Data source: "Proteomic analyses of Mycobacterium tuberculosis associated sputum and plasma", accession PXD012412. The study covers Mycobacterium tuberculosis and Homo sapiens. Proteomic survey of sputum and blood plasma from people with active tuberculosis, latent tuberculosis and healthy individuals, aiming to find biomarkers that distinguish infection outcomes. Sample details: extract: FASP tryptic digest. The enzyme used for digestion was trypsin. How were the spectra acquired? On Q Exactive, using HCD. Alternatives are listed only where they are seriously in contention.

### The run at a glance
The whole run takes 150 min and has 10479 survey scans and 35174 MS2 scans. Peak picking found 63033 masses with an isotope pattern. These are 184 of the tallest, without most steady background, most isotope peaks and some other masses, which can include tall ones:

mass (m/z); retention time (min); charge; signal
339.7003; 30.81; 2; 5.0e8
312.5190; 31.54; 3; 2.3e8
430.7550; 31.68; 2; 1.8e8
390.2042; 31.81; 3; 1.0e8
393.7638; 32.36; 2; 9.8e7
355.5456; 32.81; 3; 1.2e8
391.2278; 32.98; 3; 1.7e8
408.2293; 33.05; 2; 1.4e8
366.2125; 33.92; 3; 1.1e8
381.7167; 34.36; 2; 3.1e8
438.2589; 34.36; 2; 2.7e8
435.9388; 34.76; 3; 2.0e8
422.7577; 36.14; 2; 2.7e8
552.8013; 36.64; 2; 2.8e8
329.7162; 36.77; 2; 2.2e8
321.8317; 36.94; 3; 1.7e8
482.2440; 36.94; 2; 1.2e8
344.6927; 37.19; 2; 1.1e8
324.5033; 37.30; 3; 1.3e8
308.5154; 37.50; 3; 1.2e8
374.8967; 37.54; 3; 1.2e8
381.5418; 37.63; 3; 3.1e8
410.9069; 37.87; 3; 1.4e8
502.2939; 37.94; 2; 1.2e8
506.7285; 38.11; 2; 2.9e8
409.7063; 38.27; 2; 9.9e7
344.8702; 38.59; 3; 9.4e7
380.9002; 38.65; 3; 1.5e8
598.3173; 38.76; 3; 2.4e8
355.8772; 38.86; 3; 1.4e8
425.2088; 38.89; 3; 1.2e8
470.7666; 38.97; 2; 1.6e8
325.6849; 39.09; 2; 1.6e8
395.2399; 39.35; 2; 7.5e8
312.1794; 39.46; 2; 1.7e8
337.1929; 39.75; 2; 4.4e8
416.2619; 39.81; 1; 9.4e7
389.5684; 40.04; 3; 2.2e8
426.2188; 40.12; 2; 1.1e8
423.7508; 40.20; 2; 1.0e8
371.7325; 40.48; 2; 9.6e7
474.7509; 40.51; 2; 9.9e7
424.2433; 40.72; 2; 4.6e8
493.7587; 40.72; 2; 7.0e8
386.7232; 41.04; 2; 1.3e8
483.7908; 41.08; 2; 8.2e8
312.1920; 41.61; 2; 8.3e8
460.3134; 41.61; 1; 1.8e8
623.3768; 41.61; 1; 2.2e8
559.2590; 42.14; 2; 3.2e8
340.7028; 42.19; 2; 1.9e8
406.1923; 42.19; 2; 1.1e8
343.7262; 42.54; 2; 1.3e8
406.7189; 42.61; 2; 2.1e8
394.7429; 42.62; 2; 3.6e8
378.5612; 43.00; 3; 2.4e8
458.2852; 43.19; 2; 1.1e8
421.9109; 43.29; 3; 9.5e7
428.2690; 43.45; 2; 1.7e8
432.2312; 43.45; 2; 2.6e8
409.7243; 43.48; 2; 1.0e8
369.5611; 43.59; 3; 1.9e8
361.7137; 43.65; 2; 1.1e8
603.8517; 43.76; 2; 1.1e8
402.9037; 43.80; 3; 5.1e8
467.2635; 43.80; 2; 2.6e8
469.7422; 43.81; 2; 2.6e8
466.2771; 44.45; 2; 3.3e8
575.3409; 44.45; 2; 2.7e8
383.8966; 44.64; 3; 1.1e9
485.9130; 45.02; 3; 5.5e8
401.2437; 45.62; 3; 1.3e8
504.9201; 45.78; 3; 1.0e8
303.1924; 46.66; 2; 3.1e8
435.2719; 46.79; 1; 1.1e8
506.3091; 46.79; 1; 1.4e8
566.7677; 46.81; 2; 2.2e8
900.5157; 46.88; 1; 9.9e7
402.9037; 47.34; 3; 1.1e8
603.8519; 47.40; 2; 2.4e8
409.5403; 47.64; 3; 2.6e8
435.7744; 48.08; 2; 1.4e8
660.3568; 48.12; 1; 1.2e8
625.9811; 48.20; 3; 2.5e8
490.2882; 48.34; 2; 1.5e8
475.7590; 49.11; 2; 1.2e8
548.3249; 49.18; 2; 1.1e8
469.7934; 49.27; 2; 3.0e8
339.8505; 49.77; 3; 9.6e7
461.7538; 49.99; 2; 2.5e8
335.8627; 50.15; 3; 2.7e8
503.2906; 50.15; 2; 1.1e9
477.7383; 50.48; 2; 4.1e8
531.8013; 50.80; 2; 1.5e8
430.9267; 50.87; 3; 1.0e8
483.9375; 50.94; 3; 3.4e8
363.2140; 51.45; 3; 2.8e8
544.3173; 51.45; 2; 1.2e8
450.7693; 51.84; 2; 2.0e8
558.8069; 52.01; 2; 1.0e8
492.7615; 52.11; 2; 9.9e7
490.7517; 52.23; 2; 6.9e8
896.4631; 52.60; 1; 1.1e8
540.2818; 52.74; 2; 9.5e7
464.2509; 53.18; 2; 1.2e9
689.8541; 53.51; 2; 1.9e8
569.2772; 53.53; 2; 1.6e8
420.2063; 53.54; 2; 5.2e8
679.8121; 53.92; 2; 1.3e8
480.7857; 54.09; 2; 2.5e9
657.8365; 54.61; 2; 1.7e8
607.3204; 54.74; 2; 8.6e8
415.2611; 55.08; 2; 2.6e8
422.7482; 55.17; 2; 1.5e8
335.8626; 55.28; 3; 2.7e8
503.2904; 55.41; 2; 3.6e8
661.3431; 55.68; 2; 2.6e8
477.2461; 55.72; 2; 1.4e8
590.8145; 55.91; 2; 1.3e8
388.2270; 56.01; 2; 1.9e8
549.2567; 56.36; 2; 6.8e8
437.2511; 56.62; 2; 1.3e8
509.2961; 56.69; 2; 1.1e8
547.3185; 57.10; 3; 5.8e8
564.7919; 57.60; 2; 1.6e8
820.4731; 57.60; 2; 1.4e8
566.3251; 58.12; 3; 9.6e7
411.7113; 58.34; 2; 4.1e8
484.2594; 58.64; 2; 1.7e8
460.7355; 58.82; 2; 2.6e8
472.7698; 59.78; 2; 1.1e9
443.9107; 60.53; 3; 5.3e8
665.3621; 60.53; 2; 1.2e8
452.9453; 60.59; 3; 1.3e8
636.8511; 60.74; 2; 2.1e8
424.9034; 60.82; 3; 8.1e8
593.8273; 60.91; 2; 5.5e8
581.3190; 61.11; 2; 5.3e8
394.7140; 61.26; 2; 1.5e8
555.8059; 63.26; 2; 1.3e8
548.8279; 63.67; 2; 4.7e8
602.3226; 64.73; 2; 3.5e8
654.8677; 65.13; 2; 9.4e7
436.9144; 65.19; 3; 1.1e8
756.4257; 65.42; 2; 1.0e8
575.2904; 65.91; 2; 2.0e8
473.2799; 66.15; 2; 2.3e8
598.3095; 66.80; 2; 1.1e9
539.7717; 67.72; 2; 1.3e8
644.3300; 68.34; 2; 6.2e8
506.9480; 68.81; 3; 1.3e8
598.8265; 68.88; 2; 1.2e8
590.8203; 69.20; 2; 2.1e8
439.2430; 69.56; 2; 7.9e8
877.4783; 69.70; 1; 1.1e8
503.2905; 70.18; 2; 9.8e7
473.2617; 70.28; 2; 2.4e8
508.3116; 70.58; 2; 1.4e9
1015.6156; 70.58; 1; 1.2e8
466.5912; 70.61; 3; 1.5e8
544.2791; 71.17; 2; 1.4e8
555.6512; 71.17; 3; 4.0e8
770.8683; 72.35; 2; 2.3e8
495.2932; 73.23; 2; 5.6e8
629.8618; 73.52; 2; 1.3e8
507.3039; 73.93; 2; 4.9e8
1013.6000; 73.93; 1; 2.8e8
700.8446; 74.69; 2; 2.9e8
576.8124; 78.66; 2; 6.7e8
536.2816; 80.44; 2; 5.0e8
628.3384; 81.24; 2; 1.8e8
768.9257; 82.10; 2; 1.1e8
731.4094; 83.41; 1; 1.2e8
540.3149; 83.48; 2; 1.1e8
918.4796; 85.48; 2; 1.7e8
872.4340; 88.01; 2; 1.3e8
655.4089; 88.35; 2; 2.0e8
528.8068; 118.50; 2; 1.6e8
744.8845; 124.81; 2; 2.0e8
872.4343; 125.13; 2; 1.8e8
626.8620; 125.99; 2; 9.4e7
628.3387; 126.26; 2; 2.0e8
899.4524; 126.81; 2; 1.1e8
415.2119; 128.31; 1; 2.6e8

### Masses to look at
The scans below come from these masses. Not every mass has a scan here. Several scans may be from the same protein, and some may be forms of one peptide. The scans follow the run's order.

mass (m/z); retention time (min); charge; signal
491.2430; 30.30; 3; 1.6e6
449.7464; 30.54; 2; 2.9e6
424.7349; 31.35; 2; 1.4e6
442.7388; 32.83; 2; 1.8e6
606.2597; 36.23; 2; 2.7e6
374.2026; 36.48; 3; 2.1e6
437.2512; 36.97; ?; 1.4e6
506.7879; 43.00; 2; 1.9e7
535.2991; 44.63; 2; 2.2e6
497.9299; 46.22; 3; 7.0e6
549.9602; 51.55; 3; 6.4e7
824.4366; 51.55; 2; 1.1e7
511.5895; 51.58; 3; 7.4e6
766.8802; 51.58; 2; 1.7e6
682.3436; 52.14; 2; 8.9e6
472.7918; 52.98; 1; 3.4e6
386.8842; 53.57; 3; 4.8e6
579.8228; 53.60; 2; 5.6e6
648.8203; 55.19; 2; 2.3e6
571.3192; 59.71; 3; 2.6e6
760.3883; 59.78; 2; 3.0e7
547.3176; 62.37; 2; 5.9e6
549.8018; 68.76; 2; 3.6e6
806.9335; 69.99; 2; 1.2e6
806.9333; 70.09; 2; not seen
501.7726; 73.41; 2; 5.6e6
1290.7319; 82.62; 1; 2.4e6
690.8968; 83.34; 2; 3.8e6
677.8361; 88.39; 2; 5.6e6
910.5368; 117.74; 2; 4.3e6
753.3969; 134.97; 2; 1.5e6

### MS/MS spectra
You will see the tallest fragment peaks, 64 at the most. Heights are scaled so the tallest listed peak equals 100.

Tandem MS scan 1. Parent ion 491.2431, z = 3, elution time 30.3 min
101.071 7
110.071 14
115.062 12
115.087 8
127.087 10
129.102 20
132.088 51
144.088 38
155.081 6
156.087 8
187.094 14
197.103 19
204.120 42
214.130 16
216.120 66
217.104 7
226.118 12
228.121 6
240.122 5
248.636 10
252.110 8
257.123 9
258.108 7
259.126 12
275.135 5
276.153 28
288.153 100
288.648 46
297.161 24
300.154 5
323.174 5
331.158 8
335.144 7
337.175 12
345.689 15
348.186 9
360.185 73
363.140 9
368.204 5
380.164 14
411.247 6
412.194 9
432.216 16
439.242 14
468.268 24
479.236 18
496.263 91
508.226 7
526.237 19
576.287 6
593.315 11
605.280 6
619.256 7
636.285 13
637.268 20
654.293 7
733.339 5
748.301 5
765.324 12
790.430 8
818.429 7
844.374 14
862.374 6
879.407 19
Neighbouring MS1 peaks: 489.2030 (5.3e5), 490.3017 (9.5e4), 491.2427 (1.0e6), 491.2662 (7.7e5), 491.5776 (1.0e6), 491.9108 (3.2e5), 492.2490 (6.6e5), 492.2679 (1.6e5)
Identified fragments: none
Proposed peptide: unknown

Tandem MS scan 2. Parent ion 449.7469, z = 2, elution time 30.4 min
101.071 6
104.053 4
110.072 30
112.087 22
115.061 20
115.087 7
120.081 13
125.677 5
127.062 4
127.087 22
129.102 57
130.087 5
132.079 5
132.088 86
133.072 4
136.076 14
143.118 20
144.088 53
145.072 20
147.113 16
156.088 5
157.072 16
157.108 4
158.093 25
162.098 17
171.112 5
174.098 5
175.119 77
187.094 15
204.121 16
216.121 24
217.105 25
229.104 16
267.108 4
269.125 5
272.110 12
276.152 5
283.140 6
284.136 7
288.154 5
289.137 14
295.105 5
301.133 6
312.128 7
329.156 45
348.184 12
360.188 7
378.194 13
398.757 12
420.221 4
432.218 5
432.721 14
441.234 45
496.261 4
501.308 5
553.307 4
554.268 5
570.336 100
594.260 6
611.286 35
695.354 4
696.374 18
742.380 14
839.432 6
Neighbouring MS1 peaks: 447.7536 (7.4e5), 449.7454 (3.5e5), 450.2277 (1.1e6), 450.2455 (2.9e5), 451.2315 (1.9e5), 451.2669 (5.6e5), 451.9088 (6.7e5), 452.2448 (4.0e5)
Identified fragments: 101.071 (Q immonium), 112.087 (R-NH3 immonium), 157.108 (y1-H2O), 158.093 (y1-NH3), 175.119 (y1), 269.125 (b4-NH3++), 441.234 (precursor-NH3++), 554.268 (b4), 594.260 (b5-NH3), 611.286 (b5), 742.380 (y6)
Proposed peptide: RPQD(cam)GLR (0.55)
From: Unconventional myosin-XV (MYO15A, Q9UKN7), if the peptide is right

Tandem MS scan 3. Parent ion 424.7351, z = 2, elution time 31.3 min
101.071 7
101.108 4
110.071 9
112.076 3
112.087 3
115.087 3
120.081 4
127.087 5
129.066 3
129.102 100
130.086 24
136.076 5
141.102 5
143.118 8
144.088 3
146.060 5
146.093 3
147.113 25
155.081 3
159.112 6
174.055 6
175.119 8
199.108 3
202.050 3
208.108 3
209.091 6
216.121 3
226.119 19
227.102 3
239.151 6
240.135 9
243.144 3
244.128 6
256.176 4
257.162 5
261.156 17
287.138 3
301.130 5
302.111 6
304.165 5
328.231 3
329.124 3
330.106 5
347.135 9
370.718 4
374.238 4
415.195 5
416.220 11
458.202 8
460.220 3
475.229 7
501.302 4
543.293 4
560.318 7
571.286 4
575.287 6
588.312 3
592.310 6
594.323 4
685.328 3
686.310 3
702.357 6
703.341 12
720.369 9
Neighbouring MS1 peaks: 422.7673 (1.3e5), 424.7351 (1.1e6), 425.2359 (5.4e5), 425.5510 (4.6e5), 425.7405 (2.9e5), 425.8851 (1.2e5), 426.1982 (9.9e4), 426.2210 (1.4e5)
Identified fragments: 101.071 (Q immonium), 101.108 (K immonium), 120.081 (F immonium), 129.102 (a1), 130.086 (y1-NH3), 147.113 (y1), 243.144 (y2-H2O), 244.128 (y2-NH3), 261.156 (y2), 304.165 (b2), 415.195 (b3-NH3), 416.220 (precursor-NH3++), 560.318 (a5), 571.286 (b5-NH3), 588.312 (b5), 685.328 (b6-NH3), 702.357 (b6)
Proposed peptide: (carb)-LFQGVNK (0.45)
From: GRB10-interacting GYF protein 2 (GIGYF2, Q6Y7W6), if the peptide is right

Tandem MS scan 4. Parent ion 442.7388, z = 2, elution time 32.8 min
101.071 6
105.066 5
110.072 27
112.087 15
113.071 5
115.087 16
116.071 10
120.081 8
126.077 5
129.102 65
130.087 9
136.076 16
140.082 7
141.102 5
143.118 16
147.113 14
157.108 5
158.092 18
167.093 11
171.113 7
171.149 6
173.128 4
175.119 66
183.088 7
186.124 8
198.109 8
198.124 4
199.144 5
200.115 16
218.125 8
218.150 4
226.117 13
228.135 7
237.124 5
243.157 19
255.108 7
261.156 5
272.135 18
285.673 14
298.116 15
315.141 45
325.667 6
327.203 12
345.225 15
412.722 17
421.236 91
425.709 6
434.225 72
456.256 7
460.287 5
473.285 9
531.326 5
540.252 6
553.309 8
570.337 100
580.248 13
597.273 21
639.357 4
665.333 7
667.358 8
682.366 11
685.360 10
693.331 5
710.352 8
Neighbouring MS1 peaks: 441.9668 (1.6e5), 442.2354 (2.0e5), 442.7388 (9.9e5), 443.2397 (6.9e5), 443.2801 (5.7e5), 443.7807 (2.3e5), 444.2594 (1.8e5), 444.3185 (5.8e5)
Identified fragments: 101.071 (Q immonium), 112.087 (R-NH3 immonium), 157.108 (y1-H2O), 158.092 (y1-NH3), 175.119 (y1), 200.115 (b1), 345.225 (y3), 434.225 (precursor-NH3++), 540.252 (b4), 580.248 (b5-NH3), 597.273 (b5), 667.358 (y6-H2O), 682.366 (a6), 685.360 (y6), 693.331 (b6-NH3), 710.352 (b6)
Proposed peptide: (carb)-RPQDGLR (0.75)
From: Unconventional myosin-XV (MYO15A, Q9UKN7), if the peptide is right

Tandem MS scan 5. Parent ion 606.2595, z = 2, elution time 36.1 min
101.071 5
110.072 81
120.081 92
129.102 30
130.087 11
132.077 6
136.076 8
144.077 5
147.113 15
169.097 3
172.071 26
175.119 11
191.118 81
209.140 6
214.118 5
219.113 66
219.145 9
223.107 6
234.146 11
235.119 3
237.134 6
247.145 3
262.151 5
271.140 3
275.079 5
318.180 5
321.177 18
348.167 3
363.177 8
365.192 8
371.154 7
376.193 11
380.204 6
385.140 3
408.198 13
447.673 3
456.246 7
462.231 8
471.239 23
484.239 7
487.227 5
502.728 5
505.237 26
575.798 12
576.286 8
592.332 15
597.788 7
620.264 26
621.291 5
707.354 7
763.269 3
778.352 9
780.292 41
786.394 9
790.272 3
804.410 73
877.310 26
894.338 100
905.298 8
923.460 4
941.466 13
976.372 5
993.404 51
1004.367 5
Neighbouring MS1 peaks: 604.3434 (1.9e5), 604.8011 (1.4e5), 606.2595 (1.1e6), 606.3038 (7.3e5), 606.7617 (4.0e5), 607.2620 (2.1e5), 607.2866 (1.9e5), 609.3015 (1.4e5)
Identified fragments: 120.081 (F immonium), 175.119 (y1), 191.118 (a2), 214.118 (int VN), 219.113 (b2), 247.145 (int FV), 262.151 (y2), 275.079 (int NC(cam)), 318.180 (b3), 376.193 (y3), 447.673 (y7++), 487.227 (y4-H2O), 505.237 (y4), 620.264 (y5), 763.269 (y6-NH3), 780.292 (y6), 877.310 (y7-NH3), 894.338 (y7), 976.372 (y8-NH3), 993.404 (y8)
Proposed peptide: AFVNC(cam)DENSR (0.99)
From: Polymeric immunoglobulin receptor (PIGR, P01833)

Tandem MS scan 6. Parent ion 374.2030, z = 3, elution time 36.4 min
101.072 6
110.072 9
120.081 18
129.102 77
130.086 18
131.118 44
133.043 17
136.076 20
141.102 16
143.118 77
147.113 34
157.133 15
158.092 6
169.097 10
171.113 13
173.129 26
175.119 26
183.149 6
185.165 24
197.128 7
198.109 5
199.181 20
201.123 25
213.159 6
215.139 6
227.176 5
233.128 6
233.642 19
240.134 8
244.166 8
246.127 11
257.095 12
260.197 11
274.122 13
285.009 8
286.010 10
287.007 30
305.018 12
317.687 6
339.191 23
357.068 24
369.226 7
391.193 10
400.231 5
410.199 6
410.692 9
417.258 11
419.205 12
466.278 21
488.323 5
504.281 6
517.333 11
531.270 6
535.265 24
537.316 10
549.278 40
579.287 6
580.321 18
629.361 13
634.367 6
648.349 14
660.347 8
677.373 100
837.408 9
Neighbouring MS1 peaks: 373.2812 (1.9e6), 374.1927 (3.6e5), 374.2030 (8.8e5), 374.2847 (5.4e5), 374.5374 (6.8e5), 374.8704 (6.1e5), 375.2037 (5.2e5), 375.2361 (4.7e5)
Identified fragments: 129.102 (y1-H2O), 130.086 (y1-NH3), 133.043 (C(cam) immonium), 136.076 (Y immonium), 143.118 (a2), 147.113 (y1), 171.113 (b2), 339.191 (y5++), 400.231 (y3-NH3), 410.692 (y6-NH3++), 417.258 (y3), 419.205 (y6++), 531.270 (int PYNR), 580.321 (y4), 660.347 (y5-NH3), 677.373 (y5), 837.408 (y6)
Proposed peptide: AVLC(cam)PYNRK (0.99)
From: Polymeric immunoglobulin receptor (PIGR, P01833)

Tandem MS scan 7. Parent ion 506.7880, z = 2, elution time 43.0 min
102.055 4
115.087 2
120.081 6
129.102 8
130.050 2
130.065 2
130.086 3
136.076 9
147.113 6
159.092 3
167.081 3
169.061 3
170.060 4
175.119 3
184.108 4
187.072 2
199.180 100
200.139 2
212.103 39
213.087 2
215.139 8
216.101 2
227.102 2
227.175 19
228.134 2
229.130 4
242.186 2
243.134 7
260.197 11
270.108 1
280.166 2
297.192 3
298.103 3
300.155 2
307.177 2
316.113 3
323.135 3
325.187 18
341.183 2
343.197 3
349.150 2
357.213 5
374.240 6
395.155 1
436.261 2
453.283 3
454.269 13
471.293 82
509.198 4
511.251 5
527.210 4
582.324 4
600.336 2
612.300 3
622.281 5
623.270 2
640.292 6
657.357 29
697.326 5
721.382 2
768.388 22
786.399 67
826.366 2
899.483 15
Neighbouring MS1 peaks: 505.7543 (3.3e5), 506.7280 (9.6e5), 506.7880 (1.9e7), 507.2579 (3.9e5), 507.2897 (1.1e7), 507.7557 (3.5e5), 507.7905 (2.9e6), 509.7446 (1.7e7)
Identified fragments: 102.055 (E immonium), 129.102 (y1-H2O), 130.086 (y1-NH3), 147.113 (y1), 169.061 (int EG-H2O), 184.108 (int PN-CO), 187.072 (int EG), 199.180 (a2), 200.139 (int NL-CO), 212.103 (int PN), 215.139 (int IE-CO), 227.102 (int EP), 227.175 (b2), 228.134 (int NL), 242.186 (y2-H2O), 243.134 (int IE), 260.197 (y2), 298.103 (int EGE-H2O), 300.155 (int IEG), 316.113 (int EGE), 325.187 (int PNL), 357.213 (y3-NH3), 374.240 (y3), 453.283 (y4-H2O), 454.269 (y4-NH3), 471.293 (y4), 582.324 (y5-H2O), 600.336 (y5), 657.357 (y6), 768.388 (y7-H2O), 786.399 (y7), 899.483 (y8)
Proposed peptide: IIEGEPNLK (0.99)
From: Polymeric immunoglobulin receptor (PIGR, P01833)

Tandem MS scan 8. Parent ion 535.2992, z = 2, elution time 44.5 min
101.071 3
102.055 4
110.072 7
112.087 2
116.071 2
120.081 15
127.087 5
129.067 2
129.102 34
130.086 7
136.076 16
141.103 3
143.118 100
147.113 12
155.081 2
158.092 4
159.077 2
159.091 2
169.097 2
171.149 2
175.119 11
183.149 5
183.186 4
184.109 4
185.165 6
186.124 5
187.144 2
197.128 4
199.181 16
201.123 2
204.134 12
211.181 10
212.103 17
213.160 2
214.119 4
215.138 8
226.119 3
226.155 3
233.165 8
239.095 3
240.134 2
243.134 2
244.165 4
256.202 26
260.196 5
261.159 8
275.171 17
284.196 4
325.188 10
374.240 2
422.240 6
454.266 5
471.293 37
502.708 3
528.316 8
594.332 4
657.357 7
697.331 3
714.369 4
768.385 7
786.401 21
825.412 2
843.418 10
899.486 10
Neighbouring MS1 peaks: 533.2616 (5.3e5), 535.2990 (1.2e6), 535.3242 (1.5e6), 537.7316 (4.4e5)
Identified fragments: none
Proposed peptide: not identified

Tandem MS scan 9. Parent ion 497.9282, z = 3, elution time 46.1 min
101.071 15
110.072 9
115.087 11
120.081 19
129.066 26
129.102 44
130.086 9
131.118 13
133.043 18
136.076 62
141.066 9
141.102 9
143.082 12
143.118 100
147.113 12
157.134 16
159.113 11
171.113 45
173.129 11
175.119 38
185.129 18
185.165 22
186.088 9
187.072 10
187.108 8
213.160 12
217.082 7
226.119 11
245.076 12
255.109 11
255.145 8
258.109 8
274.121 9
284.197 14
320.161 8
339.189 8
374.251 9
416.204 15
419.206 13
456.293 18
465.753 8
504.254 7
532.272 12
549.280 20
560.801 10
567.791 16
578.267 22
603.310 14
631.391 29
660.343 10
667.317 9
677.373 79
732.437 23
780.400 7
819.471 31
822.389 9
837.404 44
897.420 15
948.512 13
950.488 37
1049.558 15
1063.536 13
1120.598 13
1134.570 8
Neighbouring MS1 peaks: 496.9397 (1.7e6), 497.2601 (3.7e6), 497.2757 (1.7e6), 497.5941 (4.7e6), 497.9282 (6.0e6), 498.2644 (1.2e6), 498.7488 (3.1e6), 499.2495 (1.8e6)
Relative to scan 6, this peptide measures about 371.18 Da heavier. The peaks in common include scan 6's y1, y5, y5++, y6 and y6++.
Identified fragments: 101.071 (a2), 129.066 (b2), 129.102 (y1-H2O), 130.086 (y1-NH3), 133.043 (C(cam) immonium), 136.076 (Y immonium), 147.113 (y1), 186.088 (b3), 255.109 (b4-H2O), 284.197 (int AVL), 339.189 (y5++), 419.206 (y6++), 560.801 (y9++), 660.343 (y5-NH3), 677.373 (y5), 837.404 (y6), 950.488 (y7), 1049.558 (y8), 1120.598 (y9)
Proposed peptide: AGGSVAVLC(cam)PYNRK (0.99)
From: Polymeric immunoglobulin receptor (PIGR, P01833)

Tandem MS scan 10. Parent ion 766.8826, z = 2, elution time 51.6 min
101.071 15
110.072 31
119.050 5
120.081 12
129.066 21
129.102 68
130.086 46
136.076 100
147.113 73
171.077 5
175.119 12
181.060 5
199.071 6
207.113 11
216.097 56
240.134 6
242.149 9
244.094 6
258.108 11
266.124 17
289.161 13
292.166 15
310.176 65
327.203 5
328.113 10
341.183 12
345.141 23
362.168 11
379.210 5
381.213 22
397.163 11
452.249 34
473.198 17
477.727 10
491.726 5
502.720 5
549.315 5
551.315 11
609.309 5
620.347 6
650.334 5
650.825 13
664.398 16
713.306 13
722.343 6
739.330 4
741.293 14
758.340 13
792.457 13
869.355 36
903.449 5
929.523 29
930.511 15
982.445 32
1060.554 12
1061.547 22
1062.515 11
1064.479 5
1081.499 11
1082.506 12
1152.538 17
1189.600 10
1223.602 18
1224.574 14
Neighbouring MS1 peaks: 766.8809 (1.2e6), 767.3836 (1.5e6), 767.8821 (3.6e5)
Identified fragments: 101.071 (Q immonium), 110.072 (H immonium), 129.102 (y1-H2O), 130.086 (y1-NH3), 136.076 (Y immonium), 147.113 (y1), 199.071 (b2-NH3), 216.097 (b2), 242.149 (int QL), 244.094 (int NE), 258.108 (int EQ), 266.124 (int HQ), 292.166 (y2-H2O), 310.176 (y2), 328.113 (b3-NH3), 345.141 (b3), 379.210 (int HQL), 381.213 (y3), 397.163 (int QMH), 452.249 (y4), 473.198 (b4), 491.726 (b8++), 551.315 (y5), 650.334 (y11-H2O++), 650.825 (y11-NH3++), 664.398 (y6), 713.306 (a6), 741.293 (b6), 792.457 (y7), 869.355 (b7), 929.523 (y8), 982.445 (b8), 1060.554 (y9), 1064.479 (b9-NH3), 1081.499 (b9), 1082.506 (b9 iso1), 1152.538 (b10), 1223.602 (b11)
Proposed peptide: TNEQMHQLVAAYK (0.99)
From: Annexin A6 (ANXA6, P08133)

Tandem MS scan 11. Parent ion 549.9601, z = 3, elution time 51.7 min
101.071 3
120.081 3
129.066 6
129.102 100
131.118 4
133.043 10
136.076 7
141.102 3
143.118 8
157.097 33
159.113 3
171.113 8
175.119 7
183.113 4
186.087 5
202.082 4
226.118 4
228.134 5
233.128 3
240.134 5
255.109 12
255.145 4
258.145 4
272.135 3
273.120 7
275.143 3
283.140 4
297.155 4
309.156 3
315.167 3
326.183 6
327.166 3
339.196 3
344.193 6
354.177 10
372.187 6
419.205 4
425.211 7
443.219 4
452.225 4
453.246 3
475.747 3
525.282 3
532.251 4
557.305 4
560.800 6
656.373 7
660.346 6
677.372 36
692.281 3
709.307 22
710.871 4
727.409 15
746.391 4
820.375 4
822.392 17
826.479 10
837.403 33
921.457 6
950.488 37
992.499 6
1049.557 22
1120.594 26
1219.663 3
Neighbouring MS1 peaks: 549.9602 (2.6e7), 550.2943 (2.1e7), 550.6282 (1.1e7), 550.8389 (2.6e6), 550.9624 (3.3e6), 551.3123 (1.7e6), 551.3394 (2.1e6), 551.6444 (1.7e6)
Against scan 9, this peptide measures about 156.10 Da heavier. Shared peaks include scan 9's y5, y6, y6++, y7, y8, y9 and y9++.
Identified fragments: 101.071 (int AG-CO), 129.066 (int AG), 129.102 (a2), 133.043 (C(cam) immonium), 136.076 (Y immonium), 143.118 (int VA-CO), 157.097 (b2), 171.113 (int VA), 186.087 (int AGG), 202.082 (int GGS), 228.134 (b3), 240.134 (int SVA-H2O), 258.145 (int SVA), 273.120 (int AGGS), 315.167 (int GSVA), 419.205 (y6++), 475.747 (y7++), 525.282 (y8++), 560.800 (y9++), 660.346 (y5-NH3), 677.372 (y5), 710.871 (y13++), 746.391 (y14++), 820.375 (y6-NH3), 837.403 (y6), 950.488 (y7), 1049.557 (y8), 1120.594 (y9), 1219.663 (y10)
Proposed peptide: GVAGGSVAVLC(cam)PYNRK (0.98)
From: Polymeric immunoglobulin receptor (PIGR, P01833)

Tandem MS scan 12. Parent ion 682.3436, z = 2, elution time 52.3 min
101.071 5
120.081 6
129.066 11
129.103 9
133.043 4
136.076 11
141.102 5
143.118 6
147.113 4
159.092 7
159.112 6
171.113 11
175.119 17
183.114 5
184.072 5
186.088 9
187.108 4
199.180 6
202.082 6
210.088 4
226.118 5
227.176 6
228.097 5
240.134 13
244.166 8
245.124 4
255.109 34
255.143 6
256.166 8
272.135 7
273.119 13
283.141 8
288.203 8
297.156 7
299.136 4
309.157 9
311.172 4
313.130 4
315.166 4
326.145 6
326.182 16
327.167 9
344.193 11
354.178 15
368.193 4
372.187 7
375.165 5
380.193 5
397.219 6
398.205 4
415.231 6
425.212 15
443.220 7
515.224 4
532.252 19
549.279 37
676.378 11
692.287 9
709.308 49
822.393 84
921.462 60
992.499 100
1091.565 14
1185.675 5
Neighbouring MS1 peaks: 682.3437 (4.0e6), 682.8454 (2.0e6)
Against scan 9, the neutral mass is about 128.09 Da lighter. Recurring here: scan 9's b2 and b3. Shifted by that mass: scan 9's y5 to 549.279 (y4 here), y6 to 709.308 (y5 here), y7 to 822.393 (y6 here), y8 to 921.462 (y7 here), y9 to 992.499 (y8 here).
Identified fragments: 101.071 (a2), 129.066 (b2), 133.043 (C(cam) immonium), 136.076 (Y immonium), 143.118 (int VA-CO), 159.112 (int SV-CO), 171.113 (int VA), 175.119 (y1), 184.072 (int GGS-H2O), 186.088 (b3), 187.108 (int SV), 202.082 (int GGS), 245.124 (a4), 255.109 (b4-H2O), 272.135 (y2-NH3), 273.119 (b4), 315.166 (int GSVA), 344.193 (a5), 354.178 (b5-H2O), 372.187 (b5), 375.165 (int PYN), 415.231 (a6), 425.212 (b6-H2O), 443.220 (b6), 532.252 (y4-NH3), 549.279 (y4), 692.287 (y5-NH3), 709.308 (y5), 822.393 (y6), 921.462 (y7), 992.499 (y8), 1091.565 (y9)
Proposed peptide: AGGSVAVLC(cam)PYNR (0.99)
From: Polymeric immunoglobulin receptor (PIGR, P01833)

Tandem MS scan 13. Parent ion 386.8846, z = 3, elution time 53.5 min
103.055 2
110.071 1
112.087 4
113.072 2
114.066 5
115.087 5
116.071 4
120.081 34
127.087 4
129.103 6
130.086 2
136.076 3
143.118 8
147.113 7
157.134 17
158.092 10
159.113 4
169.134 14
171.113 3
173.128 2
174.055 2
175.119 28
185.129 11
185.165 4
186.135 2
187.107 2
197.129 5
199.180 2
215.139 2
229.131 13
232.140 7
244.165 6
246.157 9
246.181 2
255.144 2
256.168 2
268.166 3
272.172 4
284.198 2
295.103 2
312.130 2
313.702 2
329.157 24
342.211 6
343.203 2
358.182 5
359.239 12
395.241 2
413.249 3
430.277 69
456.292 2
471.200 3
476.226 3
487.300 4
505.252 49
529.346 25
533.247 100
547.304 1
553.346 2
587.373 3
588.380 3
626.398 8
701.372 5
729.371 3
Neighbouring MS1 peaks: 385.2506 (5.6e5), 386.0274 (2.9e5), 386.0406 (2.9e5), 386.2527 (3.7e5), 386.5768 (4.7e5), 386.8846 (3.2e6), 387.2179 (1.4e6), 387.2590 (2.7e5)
Identified fragments: 112.087 (R-NH3 immonium), 120.081 (F immonium), 158.092 (y1-NH3), 175.119 (y1), 268.166 (int PGL), 313.702 (y6++), 342.211 (y3-NH3), 358.182 (a3), 359.239 (y3), 505.252 (a4), 529.346 (y5), 533.247 (b4), 626.398 (y6)
Proposed peptide: RDNFPGLALR (0.90)
From: Kelch-like protein 10 (KLHL10, Q6JEL2)

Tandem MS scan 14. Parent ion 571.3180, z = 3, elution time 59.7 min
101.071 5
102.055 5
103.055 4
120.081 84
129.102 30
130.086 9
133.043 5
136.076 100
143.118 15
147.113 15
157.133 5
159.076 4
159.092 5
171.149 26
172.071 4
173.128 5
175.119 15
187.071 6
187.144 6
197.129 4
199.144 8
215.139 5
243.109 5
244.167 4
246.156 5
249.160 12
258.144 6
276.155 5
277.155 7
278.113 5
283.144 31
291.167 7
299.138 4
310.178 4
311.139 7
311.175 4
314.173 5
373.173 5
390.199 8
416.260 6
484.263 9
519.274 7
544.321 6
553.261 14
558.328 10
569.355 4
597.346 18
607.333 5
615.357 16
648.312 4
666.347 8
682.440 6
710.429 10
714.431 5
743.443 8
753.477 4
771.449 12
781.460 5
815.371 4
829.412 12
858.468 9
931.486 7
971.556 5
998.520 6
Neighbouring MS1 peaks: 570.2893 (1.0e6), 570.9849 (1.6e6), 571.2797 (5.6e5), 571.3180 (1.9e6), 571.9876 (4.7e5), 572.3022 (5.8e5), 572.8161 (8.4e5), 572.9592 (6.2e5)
Identified fragments: 101.071 (Q immonium), 133.043 (C(cam) immonium), 175.119 (y1), 416.260 (y4), 484.263 (b5), 544.321 (y5), 569.355 (a6), 597.346 (b6), 615.357 (y6), 682.440 (a7), 710.429 (b7), 714.431 (y7), 753.477 (a8), 771.449 (y8), 781.460 (b8), 931.486 (y9), 998.520 (b10)
Proposed peptide: RAAQGLLAC(cam)GVAQGALR (0.99)
From: Peptidoglycan recognition protein 1 (PGLYRP1, O75594)

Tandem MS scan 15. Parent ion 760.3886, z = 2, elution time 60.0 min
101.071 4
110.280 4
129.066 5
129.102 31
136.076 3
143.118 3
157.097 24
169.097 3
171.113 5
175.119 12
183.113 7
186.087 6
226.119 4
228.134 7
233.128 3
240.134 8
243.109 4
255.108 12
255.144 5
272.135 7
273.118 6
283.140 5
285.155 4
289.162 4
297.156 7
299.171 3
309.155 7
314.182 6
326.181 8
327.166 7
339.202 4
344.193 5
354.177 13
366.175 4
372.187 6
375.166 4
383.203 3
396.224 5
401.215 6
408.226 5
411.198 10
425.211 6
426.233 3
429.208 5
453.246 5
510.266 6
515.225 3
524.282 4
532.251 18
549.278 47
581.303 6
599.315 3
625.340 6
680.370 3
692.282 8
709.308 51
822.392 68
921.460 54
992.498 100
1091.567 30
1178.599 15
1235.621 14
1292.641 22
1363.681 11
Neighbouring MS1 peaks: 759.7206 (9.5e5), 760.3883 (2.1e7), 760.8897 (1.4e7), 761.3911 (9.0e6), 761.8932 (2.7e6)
Compared with scan 11, this peptide measures about 128.10 Da lighter. Shared peaks include scan 11's b2 and b3. Moved by the same mass: scan 11's y5 to 549.278 (y4 here), y6 to 709.308 (y5 here), y7 to 822.392 (y6 here), y8 to 921.460 (y7 here), y9 to 992.498 (y8 here).
Identified fragments: 101.071 (int AG-CO), 129.066 (int AG), 129.102 (a2), 136.076 (Y immonium), 143.118 (int VA-CO), 157.097 (b2), 171.113 (int VA), 175.119 (y1), 186.087 (int AGG), 228.134 (b3), 272.135 (y2-NH3), 273.118 (int AGGS), 285.155 (b4), 289.162 (y2), 375.166 (int PYN), 401.215 (a6), 411.198 (b6-H2O), 429.208 (b6), 510.266 (b7-H2O), 532.251 (y4-NH3), 549.278 (y4), 581.303 (b8-H2O), 599.315 (b8), 680.370 (b9-H2O), 692.282 (y5-NH3), 709.308 (y5), 822.392 (y6), 921.460 (y7), 992.498 (y8), 1091.567 (y9), 1178.599 (y10), 1235.621 (y11), 1292.641 (y12), 1363.681 (y13)
Proposed peptide: GVAGGSVAVLC(cam)PYNR (0.99)
From: Polymeric immunoglobulin receptor (PIGR, P01833)

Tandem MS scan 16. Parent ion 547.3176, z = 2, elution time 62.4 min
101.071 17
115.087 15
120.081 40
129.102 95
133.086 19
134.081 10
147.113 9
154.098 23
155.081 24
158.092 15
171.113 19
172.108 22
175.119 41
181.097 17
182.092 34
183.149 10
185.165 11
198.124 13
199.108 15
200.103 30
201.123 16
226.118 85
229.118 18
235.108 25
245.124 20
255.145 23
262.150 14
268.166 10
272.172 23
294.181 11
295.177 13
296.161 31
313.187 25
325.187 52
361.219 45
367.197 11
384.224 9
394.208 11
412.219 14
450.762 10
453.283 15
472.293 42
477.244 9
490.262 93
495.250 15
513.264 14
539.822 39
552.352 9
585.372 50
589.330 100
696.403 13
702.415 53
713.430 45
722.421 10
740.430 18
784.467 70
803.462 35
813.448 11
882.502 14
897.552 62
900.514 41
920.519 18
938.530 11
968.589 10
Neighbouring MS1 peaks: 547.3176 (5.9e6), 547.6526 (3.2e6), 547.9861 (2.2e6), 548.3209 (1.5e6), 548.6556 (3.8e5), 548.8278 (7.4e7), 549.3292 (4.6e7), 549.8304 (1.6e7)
Identified fragments: 158.092 (y1-NH3), 175.119 (y1), 245.124 (y2-NH3), 262.150 (y2), 361.219 (y3), 585.372 (b5)
Proposed peptide: TLTRIM(ox)VSR as its M+1 isotope (0.70)
From: Annexin A6 (ANXA6, P08133), if the peptide is right

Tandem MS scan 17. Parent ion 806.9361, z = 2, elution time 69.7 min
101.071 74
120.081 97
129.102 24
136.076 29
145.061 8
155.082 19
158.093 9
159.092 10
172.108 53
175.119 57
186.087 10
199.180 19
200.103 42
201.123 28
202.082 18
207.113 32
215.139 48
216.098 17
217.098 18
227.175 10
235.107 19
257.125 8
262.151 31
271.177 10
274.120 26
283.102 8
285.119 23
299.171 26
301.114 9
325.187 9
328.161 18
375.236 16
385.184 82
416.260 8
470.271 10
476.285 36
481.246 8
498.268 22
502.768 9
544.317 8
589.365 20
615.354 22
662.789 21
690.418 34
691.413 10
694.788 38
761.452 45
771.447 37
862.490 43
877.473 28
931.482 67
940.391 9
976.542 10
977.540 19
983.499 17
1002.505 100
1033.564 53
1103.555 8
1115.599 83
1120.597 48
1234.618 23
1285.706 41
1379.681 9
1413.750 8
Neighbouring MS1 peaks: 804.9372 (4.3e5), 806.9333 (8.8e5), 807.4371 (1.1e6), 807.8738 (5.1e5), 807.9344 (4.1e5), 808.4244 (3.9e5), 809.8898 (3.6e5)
Against scan 14, this peptide measures about 99.07 Da lighter. The peaks in common include scan 14's y1, y4, y5, y6, y8 and y9. Moved by the same mass: that scan's b5 to 385.184 (b4 here), b6 to 498.268 (b5 here).
Identified fragments: 101.071 (a1), 158.093 (y1-NH3), 172.108 (a2), 175.119 (y1), 186.087 (int QG), 199.180 (int LL-CO), 200.103 (b2), 227.175 (int LL), 257.125 (int AQG), 271.177 (y2-NH3), 299.171 (int QGL), 328.161 (b3), 385.184 (b4), 416.260 (y4), 470.271 (a5), 481.246 (b5-NH3), 498.268 (b5), 544.317 (y5), 615.354 (y6), 771.447 (y8), 931.482 (y9), 1002.505 (y10), 1115.599 (y11), 1285.706 (y13), 1413.750 (y14)
Proposed peptide: (cam)-AAQGLLAC(cam)GVAQGALR (0.70)
From: Peptidoglycan recognition protein 1 (PGLYRP1, O75594), if the peptide is right

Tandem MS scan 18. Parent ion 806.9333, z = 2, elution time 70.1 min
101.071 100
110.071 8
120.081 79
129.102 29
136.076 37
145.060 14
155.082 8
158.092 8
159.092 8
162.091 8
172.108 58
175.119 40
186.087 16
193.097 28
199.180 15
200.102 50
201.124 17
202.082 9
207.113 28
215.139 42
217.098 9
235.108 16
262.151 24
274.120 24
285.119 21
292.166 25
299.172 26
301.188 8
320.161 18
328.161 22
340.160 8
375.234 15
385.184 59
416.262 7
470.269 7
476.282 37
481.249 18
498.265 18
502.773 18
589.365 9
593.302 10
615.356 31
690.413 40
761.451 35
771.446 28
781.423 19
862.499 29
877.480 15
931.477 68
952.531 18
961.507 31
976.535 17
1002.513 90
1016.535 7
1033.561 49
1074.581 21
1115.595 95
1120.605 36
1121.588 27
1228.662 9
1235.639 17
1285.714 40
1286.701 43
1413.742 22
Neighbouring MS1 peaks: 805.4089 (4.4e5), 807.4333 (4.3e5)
Against scan 14, this peptide measures about 99.08 Da lighter. Recurring here: that scan's y1, y4, y6, y8 and y9. Moved by the same mass: that scan's b5 to 385.184 (b4 here), b6 to 498.265 (b5 here).
Identified fragments: 101.071 (a1), 158.092 (y1-NH3), 172.108 (a2), 175.119 (y1), 186.087 (int QG), 200.102 (b2), 299.172 (int QGL), 328.161 (b3), 385.184 (b4), 416.262 (y4), 470.269 (a5), 498.265 (b5), 615.356 (y6), 771.446 (y8), 931.477 (y9), 1002.513 (y10), 1115.595 (y11), 1285.714 (y13)
Proposed peptide: (cam)-AAQGLLAC(cam)GVAQGALR (0.70)
From: Peptidoglycan recognition protein 1 (PGLYRP1, O75594), if the peptide is right

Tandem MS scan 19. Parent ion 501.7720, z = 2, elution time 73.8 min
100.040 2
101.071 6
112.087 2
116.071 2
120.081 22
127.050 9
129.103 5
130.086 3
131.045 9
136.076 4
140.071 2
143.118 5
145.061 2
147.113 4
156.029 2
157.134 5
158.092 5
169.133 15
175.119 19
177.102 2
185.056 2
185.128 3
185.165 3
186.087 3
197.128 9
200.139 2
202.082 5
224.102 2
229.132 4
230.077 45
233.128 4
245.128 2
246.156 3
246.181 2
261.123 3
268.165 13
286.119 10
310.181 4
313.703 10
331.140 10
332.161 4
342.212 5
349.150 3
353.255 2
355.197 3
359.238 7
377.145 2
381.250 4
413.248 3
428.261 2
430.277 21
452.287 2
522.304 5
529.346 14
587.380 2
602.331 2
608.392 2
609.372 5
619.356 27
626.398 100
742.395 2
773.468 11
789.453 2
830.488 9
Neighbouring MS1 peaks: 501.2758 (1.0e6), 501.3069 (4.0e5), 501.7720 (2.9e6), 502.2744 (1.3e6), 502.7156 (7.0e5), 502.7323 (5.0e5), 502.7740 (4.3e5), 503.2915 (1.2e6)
Compared with scan 13, this peptide measures about 156.10 Da lighter. Recurring here: scan 13's y1, y3, y5, y6 and y6++. Moved by the same mass: scan 13's b4 to 377.145 (b3 here).
Identified fragments: 112.087 (R-NH3 immonium), 120.081 (F immonium), 157.134 (int LA-CO), 158.092 (y1-NH3), 175.119 (y1), 185.128 (int LA), 202.082 (a2), 230.077 (b2), 245.128 (int FP), 268.165 (int PGL), 313.703 (y6++), 342.212 (y3-NH3), 349.150 (a3), 359.238 (y3), 377.145 (b3), 452.287 (int PGLAL), 529.346 (y5), 609.372 (y6-NH3), 626.398 (y6), 773.468 (y7)
Proposed peptide: DNFPGLALR (0.99)
From: Kelch-like protein 10 (KLHL10, Q6JEL2)

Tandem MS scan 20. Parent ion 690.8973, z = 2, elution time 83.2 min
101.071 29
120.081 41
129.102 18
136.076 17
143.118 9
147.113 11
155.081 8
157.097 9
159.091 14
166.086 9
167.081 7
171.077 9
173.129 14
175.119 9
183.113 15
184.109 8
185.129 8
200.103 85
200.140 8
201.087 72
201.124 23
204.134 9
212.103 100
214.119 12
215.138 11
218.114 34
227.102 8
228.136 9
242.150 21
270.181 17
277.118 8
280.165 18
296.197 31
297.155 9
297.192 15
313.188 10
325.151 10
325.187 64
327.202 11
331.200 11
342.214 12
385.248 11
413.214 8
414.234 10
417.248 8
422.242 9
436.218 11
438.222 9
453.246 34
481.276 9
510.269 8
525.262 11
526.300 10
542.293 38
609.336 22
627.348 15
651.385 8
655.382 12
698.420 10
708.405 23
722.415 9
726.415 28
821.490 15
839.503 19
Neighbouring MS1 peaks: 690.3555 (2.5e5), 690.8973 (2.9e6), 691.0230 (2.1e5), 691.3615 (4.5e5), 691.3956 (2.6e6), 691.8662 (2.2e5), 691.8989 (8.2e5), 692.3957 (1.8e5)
Identified fragments: 101.071 (Q immonium), 173.129 (a2), 183.113 (b2-H2O), 200.103 (y2-H2O), 201.087 (y2-NH3), 201.124 (b2), 214.119 (int GGV), 218.114 (y2), 270.181 (int GVL), 296.197 (b3-H2O), 313.188 (y3-H2O), 325.187 (int LPN), 327.202 (int GGVL), 331.200 (y3), 385.248 (b4), 414.234 (int TIAQ), 453.246 (int PNIQ), 525.262 (y5-NH3), 542.293 (y5), 609.336 (b7-H2O), 627.348 (b7), 655.382 (y6), 698.420 (a8), 708.405 (b8-H2O), 726.415 (b8), 821.490 (b9-H2O), 839.503 (b9)
Proposed peptide: VTIAQGGVLPNIQA (0.99)
From: Histone H2A type 1-C (H2AC6, Q93077) (or a close relative)

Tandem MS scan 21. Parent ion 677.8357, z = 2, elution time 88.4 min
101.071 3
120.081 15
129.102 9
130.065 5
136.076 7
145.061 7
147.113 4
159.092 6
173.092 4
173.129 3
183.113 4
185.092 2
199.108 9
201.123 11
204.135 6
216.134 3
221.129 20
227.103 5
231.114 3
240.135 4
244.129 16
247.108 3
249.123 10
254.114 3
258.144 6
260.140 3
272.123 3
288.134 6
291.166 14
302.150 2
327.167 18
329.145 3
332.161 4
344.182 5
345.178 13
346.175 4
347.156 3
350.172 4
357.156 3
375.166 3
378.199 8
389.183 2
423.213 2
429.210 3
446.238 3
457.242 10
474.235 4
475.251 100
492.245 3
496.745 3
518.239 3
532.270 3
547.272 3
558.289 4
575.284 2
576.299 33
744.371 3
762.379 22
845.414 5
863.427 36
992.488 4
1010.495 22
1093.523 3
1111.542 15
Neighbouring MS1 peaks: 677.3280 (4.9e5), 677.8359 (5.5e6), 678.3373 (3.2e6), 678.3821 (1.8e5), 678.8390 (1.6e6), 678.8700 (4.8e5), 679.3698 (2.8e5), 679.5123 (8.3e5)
Identified fragments: none
Proposed peptide: none found

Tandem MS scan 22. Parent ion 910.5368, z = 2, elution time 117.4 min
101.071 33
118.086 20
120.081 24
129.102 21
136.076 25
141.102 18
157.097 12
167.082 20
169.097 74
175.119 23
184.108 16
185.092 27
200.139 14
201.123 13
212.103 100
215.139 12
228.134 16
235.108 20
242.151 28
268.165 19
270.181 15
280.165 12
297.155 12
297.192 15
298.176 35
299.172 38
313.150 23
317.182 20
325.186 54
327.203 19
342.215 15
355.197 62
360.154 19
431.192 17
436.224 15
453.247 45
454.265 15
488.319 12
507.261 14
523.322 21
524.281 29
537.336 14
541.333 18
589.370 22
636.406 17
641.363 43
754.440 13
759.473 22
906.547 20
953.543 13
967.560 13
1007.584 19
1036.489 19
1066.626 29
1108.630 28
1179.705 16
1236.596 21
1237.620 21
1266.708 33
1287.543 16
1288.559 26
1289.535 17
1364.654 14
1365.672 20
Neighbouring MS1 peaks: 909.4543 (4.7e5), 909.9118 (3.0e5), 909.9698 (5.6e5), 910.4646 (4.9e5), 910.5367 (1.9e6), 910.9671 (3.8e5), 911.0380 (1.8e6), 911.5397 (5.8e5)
Identified fragments: 101.071 (Q immonium), 118.086 (y1), 299.172 (y3-H2O), 317.182 (y3), 523.322 (b6-H2O), 541.333 (b6), 636.406 (b7-H2O), 641.363 (y6), 754.440 (y7), 967.560 (b11), 1066.626 (b12), 1179.705 (b13)
Proposed peptide: LLGGVTIAQGGVLPNIQAV (0.90)
From: Histone H2A type 1-A (H2AC1, Q96QV6) (or a close relative)

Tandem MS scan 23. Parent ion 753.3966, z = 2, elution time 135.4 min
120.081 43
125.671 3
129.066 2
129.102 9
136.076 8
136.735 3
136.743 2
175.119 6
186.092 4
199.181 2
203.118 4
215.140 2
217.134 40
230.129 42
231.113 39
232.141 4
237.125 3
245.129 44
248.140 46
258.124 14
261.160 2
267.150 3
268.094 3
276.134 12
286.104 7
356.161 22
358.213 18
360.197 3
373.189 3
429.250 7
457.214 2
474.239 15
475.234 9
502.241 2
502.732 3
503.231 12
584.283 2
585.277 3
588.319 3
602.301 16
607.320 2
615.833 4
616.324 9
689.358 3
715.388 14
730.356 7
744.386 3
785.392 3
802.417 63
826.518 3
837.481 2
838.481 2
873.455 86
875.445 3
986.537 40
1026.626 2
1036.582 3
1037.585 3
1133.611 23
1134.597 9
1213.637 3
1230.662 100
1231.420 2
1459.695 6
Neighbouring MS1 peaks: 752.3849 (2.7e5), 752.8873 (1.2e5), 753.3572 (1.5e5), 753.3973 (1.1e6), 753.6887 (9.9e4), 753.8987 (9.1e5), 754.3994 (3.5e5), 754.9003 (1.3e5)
Identified fragments: 120.081 (F immonium), 175.119 (y1), 217.134 (int FP-CO), 232.141 (y2), 245.129 (int FP), 248.140 (a2), 258.124 (b2-H2O), 261.160 (int FL), 276.134 (b2), 356.161 (b3-NH3), 358.213 (int PFL), 360.197 (y3), 373.189 (b3), 429.250 (int PFLA), 457.214 (y4-NH3), 474.239 (y4), 502.241 (b4-H2O), 503.231 (b4-NH3), 585.277 (y5-NH3), 602.301 (y5), 607.320 (y11-NH3++), 615.833 (y11++), 715.388 (y6), 744.386 (precursor-H2O++), 785.392 (y7-NH3), 802.417 (y7), 873.455 (y8), 986.537 (y9), 1133.611 (y10), 1213.637 (y11-NH3), 1230.662 (y11)
Proposed peptide: QFPFLASIQNQGR (0.99)
From: Azurocidin (AZU1, P20160)

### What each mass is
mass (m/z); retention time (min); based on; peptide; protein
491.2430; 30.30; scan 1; unknown; -
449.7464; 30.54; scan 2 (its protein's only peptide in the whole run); RPQD(cam)GLR (uncertain); MYO15A, if the peptide is right (rests on one peptide)
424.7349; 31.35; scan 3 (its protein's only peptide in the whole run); (carb)-LFQGVNK (only a guess); GIGYF2, if the peptide is right (rests on one peptide)
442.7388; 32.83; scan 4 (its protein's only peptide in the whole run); (carb)-RPQDGLR (uncertain); MYO15A, if the peptide is right (rests on one peptide)
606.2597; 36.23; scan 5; AFVNC(cam)DENSR; PIGR
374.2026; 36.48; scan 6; AVLC(cam)PYNRK; PIGR
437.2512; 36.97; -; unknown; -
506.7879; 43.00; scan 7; IIEGEPNLK; PIGR
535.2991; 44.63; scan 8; unknown; -
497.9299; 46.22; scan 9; AGGSVAVLC(cam)PYNRK; PIGR
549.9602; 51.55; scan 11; GVAGGSVAVLC(cam)PYNRK; PIGR
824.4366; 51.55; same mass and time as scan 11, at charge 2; GVAGGSVAVLC(cam)PYNRK; PIGR
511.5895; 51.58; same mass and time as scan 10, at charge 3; TNEQMHQLVAAYK; ANXA6
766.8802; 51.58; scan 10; TNEQMHQLVAAYK; ANXA6
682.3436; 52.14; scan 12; AGGSVAVLC(cam)PYNR; PIGR
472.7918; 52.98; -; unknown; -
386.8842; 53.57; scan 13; RDNFPGLALR; KLHL10
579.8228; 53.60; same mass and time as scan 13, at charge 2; RDNFPGLALR; KLHL10
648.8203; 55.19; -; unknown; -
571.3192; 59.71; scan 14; RAAQGLLAC(cam)GVAQGALR; PGLYRP1
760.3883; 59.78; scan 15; GVAGGSVAVLC(cam)PYNR; PIGR
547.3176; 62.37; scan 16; TLTRIM(ox)VSR as its M+1 isotope (uncertain); ANXA6, if the peptide is right
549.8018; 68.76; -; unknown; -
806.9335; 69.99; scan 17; (cam)-AAQGLLAC(cam)GVAQGALR (uncertain); PGLYRP1, if the peptide is right
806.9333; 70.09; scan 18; (cam)-AAQGLLAC(cam)GVAQGALR (uncertain); PGLYRP1, if the peptide is right
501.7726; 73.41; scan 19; DNFPGLALR; KLHL10
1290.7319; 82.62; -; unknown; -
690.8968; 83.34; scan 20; VTIAQGGVLPNIQA; H2AC6 (or a close relative)
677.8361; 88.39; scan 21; unknown; -
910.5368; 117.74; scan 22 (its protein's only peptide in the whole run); LLGGVTIAQGGVLPNIQAV; H2AC1 (or a close relative) (rests on one peptide)
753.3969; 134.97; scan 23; QFPFLASIQNQGR; AZU1

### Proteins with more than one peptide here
- Scans 5, 6, 7, 9, 11, 12 and 15: 7 peptides of Polymeric immunoglobulin receptor (PIGR, P01833). These scans cover residues 361-376, 457-465 and 516-525 of its 764 residues.
- Scans 13 and 19: 2 peptides of Kelch-like protein 10 (KLHL10, Q6JEL2). These scans cover residues 585-594 of its 608 residues.